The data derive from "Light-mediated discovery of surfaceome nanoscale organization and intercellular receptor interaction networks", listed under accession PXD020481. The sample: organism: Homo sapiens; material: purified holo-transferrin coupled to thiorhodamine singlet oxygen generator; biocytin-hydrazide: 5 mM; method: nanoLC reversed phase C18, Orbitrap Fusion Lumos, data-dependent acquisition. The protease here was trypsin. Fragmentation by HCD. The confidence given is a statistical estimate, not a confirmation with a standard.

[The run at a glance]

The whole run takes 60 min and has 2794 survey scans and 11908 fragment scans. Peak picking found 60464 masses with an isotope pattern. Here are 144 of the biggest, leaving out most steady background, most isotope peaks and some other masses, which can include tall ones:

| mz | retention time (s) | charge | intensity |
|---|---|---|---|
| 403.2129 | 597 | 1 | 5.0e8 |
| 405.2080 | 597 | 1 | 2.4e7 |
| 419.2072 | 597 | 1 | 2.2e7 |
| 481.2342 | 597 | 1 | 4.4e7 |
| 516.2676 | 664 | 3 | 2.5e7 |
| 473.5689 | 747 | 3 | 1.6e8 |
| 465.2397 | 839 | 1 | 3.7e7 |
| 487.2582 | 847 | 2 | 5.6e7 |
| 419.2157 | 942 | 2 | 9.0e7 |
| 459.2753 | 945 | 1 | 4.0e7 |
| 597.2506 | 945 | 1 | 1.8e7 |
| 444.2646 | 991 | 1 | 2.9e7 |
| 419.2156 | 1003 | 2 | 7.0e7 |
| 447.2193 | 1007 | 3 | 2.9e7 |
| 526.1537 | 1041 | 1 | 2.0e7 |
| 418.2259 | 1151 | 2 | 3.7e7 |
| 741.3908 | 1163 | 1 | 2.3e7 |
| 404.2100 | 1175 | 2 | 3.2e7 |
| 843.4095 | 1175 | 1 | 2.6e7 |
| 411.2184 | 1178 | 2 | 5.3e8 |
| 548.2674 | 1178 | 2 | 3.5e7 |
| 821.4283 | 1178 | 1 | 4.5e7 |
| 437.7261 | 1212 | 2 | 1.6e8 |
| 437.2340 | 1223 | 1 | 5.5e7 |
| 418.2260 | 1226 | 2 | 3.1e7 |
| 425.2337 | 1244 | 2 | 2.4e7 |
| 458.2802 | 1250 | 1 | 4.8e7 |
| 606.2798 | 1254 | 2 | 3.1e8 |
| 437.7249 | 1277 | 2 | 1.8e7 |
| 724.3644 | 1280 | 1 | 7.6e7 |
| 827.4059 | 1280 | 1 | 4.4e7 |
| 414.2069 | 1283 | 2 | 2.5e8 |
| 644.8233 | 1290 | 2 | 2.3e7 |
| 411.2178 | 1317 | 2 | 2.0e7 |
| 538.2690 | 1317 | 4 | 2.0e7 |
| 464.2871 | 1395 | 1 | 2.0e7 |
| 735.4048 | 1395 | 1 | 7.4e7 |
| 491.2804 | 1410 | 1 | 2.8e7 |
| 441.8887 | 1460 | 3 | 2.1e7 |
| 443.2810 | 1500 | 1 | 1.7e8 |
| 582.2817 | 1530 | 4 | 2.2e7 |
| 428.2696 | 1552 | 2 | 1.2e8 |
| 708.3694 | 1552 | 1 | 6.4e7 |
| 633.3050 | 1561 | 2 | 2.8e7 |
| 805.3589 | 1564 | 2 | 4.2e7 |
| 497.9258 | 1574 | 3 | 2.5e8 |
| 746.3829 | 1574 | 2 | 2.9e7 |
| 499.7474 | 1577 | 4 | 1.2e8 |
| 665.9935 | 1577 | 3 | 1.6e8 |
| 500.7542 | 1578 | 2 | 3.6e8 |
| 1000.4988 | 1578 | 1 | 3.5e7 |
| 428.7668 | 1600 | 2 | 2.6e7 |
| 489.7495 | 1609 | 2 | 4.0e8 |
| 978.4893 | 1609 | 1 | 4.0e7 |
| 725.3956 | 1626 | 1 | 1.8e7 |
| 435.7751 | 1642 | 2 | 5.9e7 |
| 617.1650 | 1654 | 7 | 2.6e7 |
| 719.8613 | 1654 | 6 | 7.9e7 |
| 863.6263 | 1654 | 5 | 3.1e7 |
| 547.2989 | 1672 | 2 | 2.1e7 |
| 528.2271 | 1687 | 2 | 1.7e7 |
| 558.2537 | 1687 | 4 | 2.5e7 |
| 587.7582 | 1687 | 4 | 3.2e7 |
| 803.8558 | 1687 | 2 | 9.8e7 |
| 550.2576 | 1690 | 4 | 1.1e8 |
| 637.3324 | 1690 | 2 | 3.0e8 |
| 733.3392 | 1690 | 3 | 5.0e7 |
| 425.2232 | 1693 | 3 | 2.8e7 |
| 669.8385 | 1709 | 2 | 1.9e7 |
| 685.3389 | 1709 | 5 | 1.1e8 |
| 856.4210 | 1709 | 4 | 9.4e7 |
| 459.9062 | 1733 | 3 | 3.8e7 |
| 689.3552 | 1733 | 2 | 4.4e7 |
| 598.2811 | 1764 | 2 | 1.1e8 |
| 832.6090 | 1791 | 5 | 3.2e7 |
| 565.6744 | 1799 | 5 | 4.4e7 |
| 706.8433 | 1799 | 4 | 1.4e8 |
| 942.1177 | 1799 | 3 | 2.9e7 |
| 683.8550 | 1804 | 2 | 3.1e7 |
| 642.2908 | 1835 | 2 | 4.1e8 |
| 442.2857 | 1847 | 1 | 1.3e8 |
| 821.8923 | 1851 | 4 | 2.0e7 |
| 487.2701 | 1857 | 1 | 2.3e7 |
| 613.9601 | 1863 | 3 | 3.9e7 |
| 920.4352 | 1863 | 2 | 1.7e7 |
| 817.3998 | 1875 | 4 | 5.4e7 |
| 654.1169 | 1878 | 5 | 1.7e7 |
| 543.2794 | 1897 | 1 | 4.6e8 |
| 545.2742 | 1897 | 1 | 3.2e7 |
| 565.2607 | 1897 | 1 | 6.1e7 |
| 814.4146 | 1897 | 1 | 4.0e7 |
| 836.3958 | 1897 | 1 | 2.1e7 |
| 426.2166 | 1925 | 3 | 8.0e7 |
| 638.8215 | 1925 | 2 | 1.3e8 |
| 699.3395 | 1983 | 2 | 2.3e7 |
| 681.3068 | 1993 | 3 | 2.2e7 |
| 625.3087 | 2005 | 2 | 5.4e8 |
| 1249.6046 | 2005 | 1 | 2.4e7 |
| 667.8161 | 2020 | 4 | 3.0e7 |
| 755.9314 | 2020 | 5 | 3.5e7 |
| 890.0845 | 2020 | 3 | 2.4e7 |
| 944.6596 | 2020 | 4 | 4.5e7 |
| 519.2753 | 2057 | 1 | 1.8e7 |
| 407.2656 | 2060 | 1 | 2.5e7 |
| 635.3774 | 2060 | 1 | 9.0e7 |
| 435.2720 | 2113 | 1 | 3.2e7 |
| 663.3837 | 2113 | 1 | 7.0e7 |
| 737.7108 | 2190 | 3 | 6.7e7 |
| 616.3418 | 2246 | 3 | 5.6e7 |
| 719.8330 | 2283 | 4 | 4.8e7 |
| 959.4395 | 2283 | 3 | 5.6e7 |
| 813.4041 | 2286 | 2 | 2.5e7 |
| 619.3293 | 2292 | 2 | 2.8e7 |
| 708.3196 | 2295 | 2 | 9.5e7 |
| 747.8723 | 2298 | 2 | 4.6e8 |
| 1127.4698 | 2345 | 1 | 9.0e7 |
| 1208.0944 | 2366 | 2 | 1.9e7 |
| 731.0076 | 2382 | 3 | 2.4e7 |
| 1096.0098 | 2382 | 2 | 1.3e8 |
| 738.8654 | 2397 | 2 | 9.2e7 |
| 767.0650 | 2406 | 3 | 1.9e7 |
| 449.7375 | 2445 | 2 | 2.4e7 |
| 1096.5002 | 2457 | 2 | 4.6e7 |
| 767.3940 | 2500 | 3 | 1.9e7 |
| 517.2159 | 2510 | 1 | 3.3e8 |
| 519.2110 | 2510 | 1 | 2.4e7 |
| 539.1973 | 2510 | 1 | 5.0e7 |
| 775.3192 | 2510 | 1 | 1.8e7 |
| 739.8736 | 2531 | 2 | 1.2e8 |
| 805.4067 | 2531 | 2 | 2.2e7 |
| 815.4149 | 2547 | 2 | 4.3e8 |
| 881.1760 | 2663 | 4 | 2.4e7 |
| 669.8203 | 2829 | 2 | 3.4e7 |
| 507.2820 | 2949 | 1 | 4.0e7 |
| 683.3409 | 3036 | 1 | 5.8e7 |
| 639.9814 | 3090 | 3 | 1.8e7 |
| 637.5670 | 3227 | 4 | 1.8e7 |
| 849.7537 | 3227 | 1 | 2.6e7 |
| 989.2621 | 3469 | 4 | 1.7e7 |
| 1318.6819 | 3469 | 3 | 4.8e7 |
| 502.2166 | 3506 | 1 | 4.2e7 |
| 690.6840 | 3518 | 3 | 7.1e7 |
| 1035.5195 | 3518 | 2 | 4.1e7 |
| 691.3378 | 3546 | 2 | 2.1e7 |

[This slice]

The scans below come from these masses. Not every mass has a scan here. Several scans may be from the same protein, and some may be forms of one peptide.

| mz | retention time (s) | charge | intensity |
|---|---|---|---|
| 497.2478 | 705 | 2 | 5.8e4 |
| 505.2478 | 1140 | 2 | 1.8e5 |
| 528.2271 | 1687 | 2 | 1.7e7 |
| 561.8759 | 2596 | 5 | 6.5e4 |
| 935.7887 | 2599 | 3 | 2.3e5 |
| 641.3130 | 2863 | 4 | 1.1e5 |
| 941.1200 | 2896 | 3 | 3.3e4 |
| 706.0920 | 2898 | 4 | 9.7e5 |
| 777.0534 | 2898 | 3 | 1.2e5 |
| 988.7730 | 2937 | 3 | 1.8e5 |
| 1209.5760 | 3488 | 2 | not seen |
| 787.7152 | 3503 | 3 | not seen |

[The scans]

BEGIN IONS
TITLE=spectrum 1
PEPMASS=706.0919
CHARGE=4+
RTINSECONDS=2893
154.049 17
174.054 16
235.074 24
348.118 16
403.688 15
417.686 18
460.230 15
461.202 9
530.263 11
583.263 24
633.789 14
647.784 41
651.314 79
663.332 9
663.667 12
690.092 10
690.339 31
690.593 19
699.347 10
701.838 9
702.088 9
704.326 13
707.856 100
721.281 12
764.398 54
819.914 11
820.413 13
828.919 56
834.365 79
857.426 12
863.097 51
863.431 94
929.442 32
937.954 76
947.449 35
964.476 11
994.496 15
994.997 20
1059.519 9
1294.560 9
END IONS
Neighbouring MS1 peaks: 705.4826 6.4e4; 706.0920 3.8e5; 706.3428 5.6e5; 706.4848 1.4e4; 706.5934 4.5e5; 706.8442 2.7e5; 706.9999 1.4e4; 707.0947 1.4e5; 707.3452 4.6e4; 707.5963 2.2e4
Peptide call: SM[+15.9949]GGKEDLIW[+31.9898]ELLNQAQEHFGKDK - 40%; something unlisted - 60%
Protein: Serotransferrin (TF, P02787), if the peptide is right
What each peak is: y9 = 1059.519; y9^2 = 530.263; y11^2 = 651.314; y12^2 = 707.856; y13^2 = 764.398; y14^2 = 828.919; y15^2 = 937.954; y16^2 = 994.496; y16^3 = 663.332; y22^3 = 863.097; b2 = 235.074; b7 = 721.281; b8 = 834.365; b8^2 = 417.686; b9 = 947.449; b10^2 = 583.263; b11 = 1294.560; b11^2 = 647.784; b12^2 = 704.326; y12-NH3^2 = 699.347; y14-H2O^2 = 819.914; y14-NH3^2 = 820.413; b9-H2O = 929.442; precursor-CH4SO^4 = 690.092; precursor-NH3^4 = 701.838; internal W[+31.9898]E = 348.118; internal IW[+31.9898]E = 461.202; y16^3+i = 663.667; precursor-CH4SO^4+i = 690.339; precursor-CH4SO^4+2i = 690.593; precursor-NH3^4+i = 702.088; y22^3+i = 863.431; y16^2+i = 994.997

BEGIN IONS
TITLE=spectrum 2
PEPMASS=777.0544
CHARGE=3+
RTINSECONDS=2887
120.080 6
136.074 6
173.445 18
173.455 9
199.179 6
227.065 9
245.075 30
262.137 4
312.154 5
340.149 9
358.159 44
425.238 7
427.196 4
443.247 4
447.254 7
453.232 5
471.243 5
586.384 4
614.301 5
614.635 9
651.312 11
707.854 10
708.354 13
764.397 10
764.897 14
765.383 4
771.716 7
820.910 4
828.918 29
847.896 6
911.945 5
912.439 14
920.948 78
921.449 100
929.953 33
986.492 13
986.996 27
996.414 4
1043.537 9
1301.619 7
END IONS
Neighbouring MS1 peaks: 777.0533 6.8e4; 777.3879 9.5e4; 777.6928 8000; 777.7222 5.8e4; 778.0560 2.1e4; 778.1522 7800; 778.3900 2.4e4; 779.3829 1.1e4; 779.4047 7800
Peptide call: EDLIW[+15.9949]ELLNQAQEHFGKDK - 90%
Protein: Serotransferrin (TF, P02787)
What each peak is: y2 = 262.137; y4 = 447.254; y11 = 1301.619; y11^2 = 651.312; y12^2 = 707.854; y13^2 = 764.397; y14^2 = 828.918; y15^2 = 929.953; y16^2 = 986.492; b2 = 245.075; b3 = 358.159; b4 = 471.243; y15-H2O^2 = 920.948; b2-H2O = 227.065; b3-H2O = 340.149; b4-H2O = 453.232; a4 = 443.247; imm. F = 120.080; y12^2+i = 708.354; y13^2+i = 764.897; y15-H2O^2+i = 921.449; y16^2+i = 986.996

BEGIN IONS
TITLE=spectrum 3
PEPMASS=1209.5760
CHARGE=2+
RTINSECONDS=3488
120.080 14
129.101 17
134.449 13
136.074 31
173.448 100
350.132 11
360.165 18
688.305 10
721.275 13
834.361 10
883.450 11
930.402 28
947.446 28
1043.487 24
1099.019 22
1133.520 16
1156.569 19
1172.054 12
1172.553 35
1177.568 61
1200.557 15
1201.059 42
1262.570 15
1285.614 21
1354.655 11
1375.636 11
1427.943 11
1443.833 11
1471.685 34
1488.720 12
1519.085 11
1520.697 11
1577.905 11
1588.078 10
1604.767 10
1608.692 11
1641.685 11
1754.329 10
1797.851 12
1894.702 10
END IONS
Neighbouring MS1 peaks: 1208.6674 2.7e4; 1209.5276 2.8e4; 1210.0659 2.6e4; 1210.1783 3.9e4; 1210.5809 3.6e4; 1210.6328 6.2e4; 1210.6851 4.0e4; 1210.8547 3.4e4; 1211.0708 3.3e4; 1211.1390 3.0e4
Peptide call: SM[+15.9949]GGKEDLIWELLNQAQEHFG - 99%
Protein: Serotransferrin (TF, P02787)
What each peak is: y3 = 360.165; y6 = 688.305; y8 = 930.402; y9 = 1043.487; y10 = 1156.569; y11 = 1285.614; y12 = 1471.685; b7 = 721.275; b8 = 834.361; b9 = 947.446; b10 = 1133.520; b11 = 1262.570; b12 = 1375.636; b13 = 1488.720; b20^2 = 1172.054; b9-CH4SO = 883.450; precursor-CH4SO^2 = 1177.568; precursor-H2O^2 = 1200.557; precursor-NH3^2 = 1201.059; imm. F = 120.080

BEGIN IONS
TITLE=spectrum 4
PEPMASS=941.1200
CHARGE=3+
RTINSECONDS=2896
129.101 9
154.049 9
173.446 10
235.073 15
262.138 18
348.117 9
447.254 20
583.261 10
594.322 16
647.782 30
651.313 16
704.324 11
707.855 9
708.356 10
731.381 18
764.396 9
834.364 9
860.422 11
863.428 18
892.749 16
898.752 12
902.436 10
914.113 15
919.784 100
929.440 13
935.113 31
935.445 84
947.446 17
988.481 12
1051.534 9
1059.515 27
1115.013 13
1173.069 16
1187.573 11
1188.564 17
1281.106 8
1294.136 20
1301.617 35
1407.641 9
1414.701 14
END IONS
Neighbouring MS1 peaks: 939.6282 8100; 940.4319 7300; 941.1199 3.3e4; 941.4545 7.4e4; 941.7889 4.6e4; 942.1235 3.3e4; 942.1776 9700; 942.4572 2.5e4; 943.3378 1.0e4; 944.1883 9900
Relative to scan 2, the neutral mass is about 492.20 Da heavier. Recurring here: scan 2's y2, y4, y11, y11^2, y12^2 and y13^2.
Peptide call: SM[+15.9949]GGKEDLIW[+31.9898]ELLNQAQEHFGKDK - 90%
Protein: Serotransferrin (TF, P02787)
What each peak is: y2 = 262.138; y4 = 447.254; y5 = 594.322; y6 = 731.381; y7 = 860.422; y8 = 988.481; y9 = 1059.515; y10 = 1187.573; y11 = 1301.617; y11^2 = 651.313; y12 = 1414.701; y12^2 = 707.855; y13^2 = 764.396; y19^2 = 1173.069; y22^2 = 1294.136; b2 = 235.073; b8 = 834.364; b9 = 947.446; b10^2 = 583.261; b11^2 = 647.782; b12 = 1407.641; b12^2 = 704.324; y1-H2O = 129.101; b9-H2O = 929.440; precursor-CH4SO^3 = 919.784; precursor-H2O^3 = 935.113; precursor-NH3^3 = 935.445; internal W[+31.9898]E = 348.117; y12^2+i = 708.356

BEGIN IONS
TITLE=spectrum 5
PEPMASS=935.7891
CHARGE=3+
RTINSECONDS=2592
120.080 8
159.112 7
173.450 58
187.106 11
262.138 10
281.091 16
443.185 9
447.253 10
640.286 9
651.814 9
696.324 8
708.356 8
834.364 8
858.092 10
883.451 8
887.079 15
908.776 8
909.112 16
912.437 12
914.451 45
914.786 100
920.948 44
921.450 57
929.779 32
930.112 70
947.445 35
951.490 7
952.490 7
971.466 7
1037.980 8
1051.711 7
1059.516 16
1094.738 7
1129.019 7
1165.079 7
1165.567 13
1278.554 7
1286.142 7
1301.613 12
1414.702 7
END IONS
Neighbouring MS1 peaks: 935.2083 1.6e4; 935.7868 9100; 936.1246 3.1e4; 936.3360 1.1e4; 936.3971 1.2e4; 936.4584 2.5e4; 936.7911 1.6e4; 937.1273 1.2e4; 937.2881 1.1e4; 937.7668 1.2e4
Peptide call: SM[+15.9949]GGKEDLIW[+15.9949]ELLNQAQEHFGKDK - 40%; something unlisted - 60%
Protein: Serotransferrin (TF, P02787), if the peptide is right
What each peak is: y2 = 262.138; y4 = 447.253; y9 = 1059.516; y11 = 1301.613; y12 = 1414.702; y19^2 = 1165.079; y22^2 = 1286.142; b8 = 834.364; b9 = 947.445; b11 = 1278.554; b12^2 = 696.324; b18^2 = 1037.980; y3-NH3^2 = 187.106; y8-NH3 = 971.466; y15-H2O^2 = 920.948; y15-NH3^2 = 921.450; b9-CH4SO = 883.451; precursor-CH4SO^3 = 914.451; precursor-H2O^3 = 929.779; precursor-NH3^3 = 930.112; imm. F = 120.080; precursor-CH4SO^3+i = 914.786

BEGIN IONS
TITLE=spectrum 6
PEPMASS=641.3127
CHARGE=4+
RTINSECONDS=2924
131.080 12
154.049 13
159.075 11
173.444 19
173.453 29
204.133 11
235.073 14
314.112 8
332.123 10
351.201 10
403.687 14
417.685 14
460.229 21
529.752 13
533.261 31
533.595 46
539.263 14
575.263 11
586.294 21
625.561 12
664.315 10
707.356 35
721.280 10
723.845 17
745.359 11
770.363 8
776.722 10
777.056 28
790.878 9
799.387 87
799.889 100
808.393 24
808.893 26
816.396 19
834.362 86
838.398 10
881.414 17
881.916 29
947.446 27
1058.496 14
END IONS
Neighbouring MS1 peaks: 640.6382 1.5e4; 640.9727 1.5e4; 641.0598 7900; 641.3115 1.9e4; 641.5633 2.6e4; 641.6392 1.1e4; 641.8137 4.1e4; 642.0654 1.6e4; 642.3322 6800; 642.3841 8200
Against scan 3, the neutral mass is about 144.08 Da heavier. Shared peaks include that scan's b7, b8 and b9.
Peptide call: SM[+15.9949]GGKEDLIW[+15.9949]ELLNQAQEHFGK - 90%
Protein: Serotransferrin (TF, P02787)
What each peak is: y2 = 204.133; y3 = 351.201; y6 = 745.359; y7 = 816.396; y9 = 1058.496; y9^2 = 529.752; y10^2 = 586.294; y12^2 = 707.356; y13^2 = 808.393; y13^3 = 539.263; y20^3 = 776.722; b2 = 235.073; b7 = 721.280; b8 = 834.362; b8^2 = 417.685; b9 = 947.446; b10^2 = 575.263; b8-CH4SO = 770.363; internal W[+15.9949]E-H2O = 314.112; internal W[+15.9949]E = 332.123; y13^2+i = 808.893

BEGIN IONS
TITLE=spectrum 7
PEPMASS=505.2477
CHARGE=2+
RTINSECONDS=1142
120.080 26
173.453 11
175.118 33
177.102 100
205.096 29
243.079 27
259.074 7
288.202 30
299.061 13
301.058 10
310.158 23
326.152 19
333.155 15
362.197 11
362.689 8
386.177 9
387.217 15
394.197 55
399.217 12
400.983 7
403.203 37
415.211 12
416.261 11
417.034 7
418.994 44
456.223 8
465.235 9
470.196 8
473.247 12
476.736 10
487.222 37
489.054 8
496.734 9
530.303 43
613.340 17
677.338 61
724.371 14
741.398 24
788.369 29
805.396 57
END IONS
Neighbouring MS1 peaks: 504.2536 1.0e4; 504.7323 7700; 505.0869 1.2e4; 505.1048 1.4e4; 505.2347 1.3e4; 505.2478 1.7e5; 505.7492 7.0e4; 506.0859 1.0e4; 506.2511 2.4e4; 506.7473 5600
Peptide call: GFQM[+15.9949]NQLR - 99%
Protein: Serotransferrin (TF, P02787)
What each peak is: y1 = 175.118; y2 = 288.202; y3 = 416.261; y4 = 530.303; y5 = 677.338; y6 = 805.396; y6^2 = 403.203; y7^2 = 476.736; b2 = 205.096; b3 = 333.155; y5-CH4SO = 613.340; y6-CH4SO = 741.398; y6-NH3 = 788.369; a2 = 177.102; precursor-CH4SO^2 = 473.247; precursor-NH3^2 = 496.734; imm. F = 120.080

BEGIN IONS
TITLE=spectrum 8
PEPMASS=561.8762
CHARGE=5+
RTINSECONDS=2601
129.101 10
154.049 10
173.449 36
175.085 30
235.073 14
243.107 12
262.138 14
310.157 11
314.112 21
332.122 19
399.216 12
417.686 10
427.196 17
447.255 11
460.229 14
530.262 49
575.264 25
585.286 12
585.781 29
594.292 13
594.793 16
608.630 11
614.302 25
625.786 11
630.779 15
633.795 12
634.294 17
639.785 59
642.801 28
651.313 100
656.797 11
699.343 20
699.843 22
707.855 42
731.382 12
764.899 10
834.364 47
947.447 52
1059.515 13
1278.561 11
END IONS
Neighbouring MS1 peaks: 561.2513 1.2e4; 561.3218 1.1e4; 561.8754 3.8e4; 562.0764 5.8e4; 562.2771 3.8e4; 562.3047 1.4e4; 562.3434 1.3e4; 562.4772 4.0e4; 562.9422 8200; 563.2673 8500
Peptide call: SMGGKEDLIW[+31.9898]ELLNQAQEHFGKDK - 20%; SM[+31.9898]GGKEDLIWELLNQAQEHFGKDK - 15%; something unlisted - 65%
The site of the modification is ambiguous.
Protein: Serotransferrin (TF, P02787), if the peptide is right
What each peak is (best match): y2 = 262.138; y4 = 447.255; y6 = 731.382; y9 = 1059.515; y9^2 = 530.262; y10^2 = 594.292; y11^2 = 651.313; y12^2 = 707.855; b10^2 = 575.264; b11 = 1278.561; b11^2 = 639.785; y1-H2O = 129.101; y10-H2O^2 = 585.286; y10-NH3^2 = 585.781; y11-NH3^2 = 642.801; y12-NH3^2 = 699.343; b11-H2O^2 = 630.779; internal NQ = 243.107; y10^2+i = 594.793; y12-NH3^2+i = 699.843

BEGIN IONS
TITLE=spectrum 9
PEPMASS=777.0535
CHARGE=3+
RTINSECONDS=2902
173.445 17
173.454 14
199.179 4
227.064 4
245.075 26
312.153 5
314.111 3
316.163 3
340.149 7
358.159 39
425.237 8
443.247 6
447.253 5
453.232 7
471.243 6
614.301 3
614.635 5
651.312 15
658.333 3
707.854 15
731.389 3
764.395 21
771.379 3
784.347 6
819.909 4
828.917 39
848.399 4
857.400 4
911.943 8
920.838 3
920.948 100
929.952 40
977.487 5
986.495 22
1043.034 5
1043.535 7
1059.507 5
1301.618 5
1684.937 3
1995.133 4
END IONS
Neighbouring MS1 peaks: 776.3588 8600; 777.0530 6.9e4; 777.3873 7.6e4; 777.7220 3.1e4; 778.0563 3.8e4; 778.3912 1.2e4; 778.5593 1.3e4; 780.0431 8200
Same precursor as scan 2 and at about the same time. Recurring here: that scan's y4, y11, y11^2, y12^2, y13^2, y14^2, y15^2 and y16^2.
Peptide call: EDLIW[+15.9949]ELLNQAQEHFGKDK - 90%
Protein: Serotransferrin (TF, P02787)
What each peak is: y4 = 447.253; y9 = 1059.507; y11 = 1301.618; y11^2 = 651.312; y12^2 = 707.854; y13^2 = 764.395; y14^2 = 828.917; y15^2 = 929.952; y16^2 = 986.495; y17^2 = 1043.034; b2 = 245.075; b3 = 358.159; b4 = 471.243; y14-H2O^2 = 819.909; y15-H2O^2 = 920.948; y16-H2O^2 = 977.487; b2-H2O = 227.064; b3-H2O = 340.149; b4-H2O = 453.232; b6-H2O = 784.347; a4 = 443.247; precursor-NH3^3 = 771.379; internal IW[+15.9949] = 316.163; y17^2+i = 1043.535

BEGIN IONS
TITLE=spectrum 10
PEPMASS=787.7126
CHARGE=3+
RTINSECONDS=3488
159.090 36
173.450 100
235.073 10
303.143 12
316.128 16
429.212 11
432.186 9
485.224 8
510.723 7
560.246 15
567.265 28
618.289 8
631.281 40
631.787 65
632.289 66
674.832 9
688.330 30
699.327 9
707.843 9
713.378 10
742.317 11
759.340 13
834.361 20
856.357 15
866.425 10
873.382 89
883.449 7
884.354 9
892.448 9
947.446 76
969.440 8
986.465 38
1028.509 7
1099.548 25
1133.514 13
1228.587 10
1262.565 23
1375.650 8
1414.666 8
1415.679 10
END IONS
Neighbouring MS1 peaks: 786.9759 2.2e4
Compared with scan 3, the neutral mass is about 57.02 Da lighter. The peaks in common include that scan's b8, b9, b11 and b12. Moved by the same mass: that scan's y3 to 303.143 (y2 here), y6 to 631.281 (y5 here), y8 to 873.382 (y7 here), y9 to 986.465 (y8 here), y10 to 1099.548 (y9 here).
Peptide call: SM[+15.9949]GGKEDLIWELLNQAQEHF - 99%
Protein: Serotransferrin (TF, P02787)
What each peak is: y2 = 303.143; y3 = 432.186; y4 = 560.246; y5 = 631.281; y6 = 759.340; y7 = 873.382; y8 = 986.465; y9 = 1099.548; y10 = 1228.587; y11 = 1414.666; y11^2 = 707.843; b2 = 235.073; b8 = 834.361; b9 = 947.446; b10^2 = 567.265; b11 = 1262.565; b11^2 = 631.787; b12 = 1375.650; b12^2 = 688.330; y6-NH3 = 742.317; y7-NH3 = 856.357; y8-NH3 = 969.440; y8-NH3^2 = 485.224; y11-NH3^2 = 699.327; b9-CH4SO = 883.449; internal WE = 316.128; internal IWE = 429.212; imm. W = 159.090; b11^2+i = 632.289; y11+i = 1415.679

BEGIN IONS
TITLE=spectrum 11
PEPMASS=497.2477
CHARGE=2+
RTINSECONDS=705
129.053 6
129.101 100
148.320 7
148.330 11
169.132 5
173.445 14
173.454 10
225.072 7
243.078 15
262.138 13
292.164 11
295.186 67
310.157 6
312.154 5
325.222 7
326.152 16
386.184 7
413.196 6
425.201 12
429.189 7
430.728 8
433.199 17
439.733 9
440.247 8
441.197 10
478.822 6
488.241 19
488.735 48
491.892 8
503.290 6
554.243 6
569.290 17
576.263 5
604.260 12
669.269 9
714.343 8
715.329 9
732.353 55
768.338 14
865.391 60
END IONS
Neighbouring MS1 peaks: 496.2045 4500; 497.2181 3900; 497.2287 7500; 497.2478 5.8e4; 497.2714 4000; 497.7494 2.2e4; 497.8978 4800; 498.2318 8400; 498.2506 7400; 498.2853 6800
Peptide call: KPVDEYKD - 99%
Protein: Serotransferrin (TF, P02787)
What each peak is: y2 = 262.138; y3 = 425.201; y4 = 554.243; y5 = 669.269; y6 = 768.338; y7 = 865.391; y7^2 = 433.199; b3 = 325.222; b4 = 440.247; b5 = 569.290; b6 = 732.353; b7^2 = 430.728; b6-H2O = 714.343; b6-NH3 = 715.329; precursor-H2O^2 = 488.241; precursor-NH3^2 = 488.735; internal YK = 292.164; internal PVD = 312.154; internal PVDE = 441.197; internal PVDEY = 604.260

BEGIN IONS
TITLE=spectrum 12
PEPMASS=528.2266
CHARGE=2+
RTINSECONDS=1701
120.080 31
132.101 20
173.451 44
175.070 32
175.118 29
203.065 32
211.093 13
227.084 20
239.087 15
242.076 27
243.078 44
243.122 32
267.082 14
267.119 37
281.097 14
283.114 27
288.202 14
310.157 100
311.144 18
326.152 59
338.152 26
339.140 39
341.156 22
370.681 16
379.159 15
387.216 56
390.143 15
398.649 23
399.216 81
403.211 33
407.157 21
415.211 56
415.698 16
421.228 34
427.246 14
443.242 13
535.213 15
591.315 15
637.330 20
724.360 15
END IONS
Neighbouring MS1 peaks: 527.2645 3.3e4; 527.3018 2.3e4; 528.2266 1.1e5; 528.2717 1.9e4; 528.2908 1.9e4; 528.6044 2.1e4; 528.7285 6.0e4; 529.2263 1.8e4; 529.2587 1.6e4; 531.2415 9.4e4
Peptide call: DSGFQM[+15.9949]NQL - 70%; something unlisted - 30%
Protein: Serotransferrin (TF, P02787), if the peptide is right
What each peak is: y1 = 132.101; b2 = 203.065; b4 = 407.157; b5 = 535.213; b3-H2O = 242.076; a2 = 175.070; a4 = 379.159; imm. F = 120.080

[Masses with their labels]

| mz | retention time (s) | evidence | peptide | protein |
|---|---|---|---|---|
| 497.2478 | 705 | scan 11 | KPVDEYKD | TF |
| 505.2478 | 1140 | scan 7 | GFQM[+15.9949]NQLR | TF |
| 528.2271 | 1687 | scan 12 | DSGFQM[+15.9949]NQL (uncertain) | TF, if the peptide is right |
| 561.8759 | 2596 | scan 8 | SMGGKEDLIW[+31.9898]ELLNQAQEHFGKDK (only a guess) | TF, if the peptide is right |
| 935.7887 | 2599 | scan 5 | SM[+15.9949]GGKEDLIW[+15.9949]ELLNQAQEHFGKDK (only a guess) | TF, if the peptide is right |
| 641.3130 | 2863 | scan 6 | SM[+15.9949]GGKEDLIW[+15.9949]ELLNQAQEHFGK | TF |
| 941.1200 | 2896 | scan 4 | SM[+15.9949]GGKEDLIW[+31.9898]ELLNQAQEHFGKDK | TF |
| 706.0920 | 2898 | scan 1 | SM[+15.9949]GGKEDLIW[+31.9898]ELLNQAQEHFGKDK (only a guess) | TF, if the peptide is right |
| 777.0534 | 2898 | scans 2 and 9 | EDLIW[+15.9949]ELLNQAQEHFGKDK | TF |
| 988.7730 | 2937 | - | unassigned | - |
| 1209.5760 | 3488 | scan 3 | SM[+15.9949]GGKEDLIWELLNQAQEHFG | TF |
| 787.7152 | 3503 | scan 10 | SM[+15.9949]GGKEDLIWELLNQAQEHF | TF |

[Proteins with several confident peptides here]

- Scans 2, 3, 4, 6, 7, 9, 10 and 11: 7 peptides of Serotransferrin (TF, P02787). These scans cover residues 125-132, 252-259 and 274-297 of its 698 residues. Scans 1, 5, 8 and 12 may belong here too.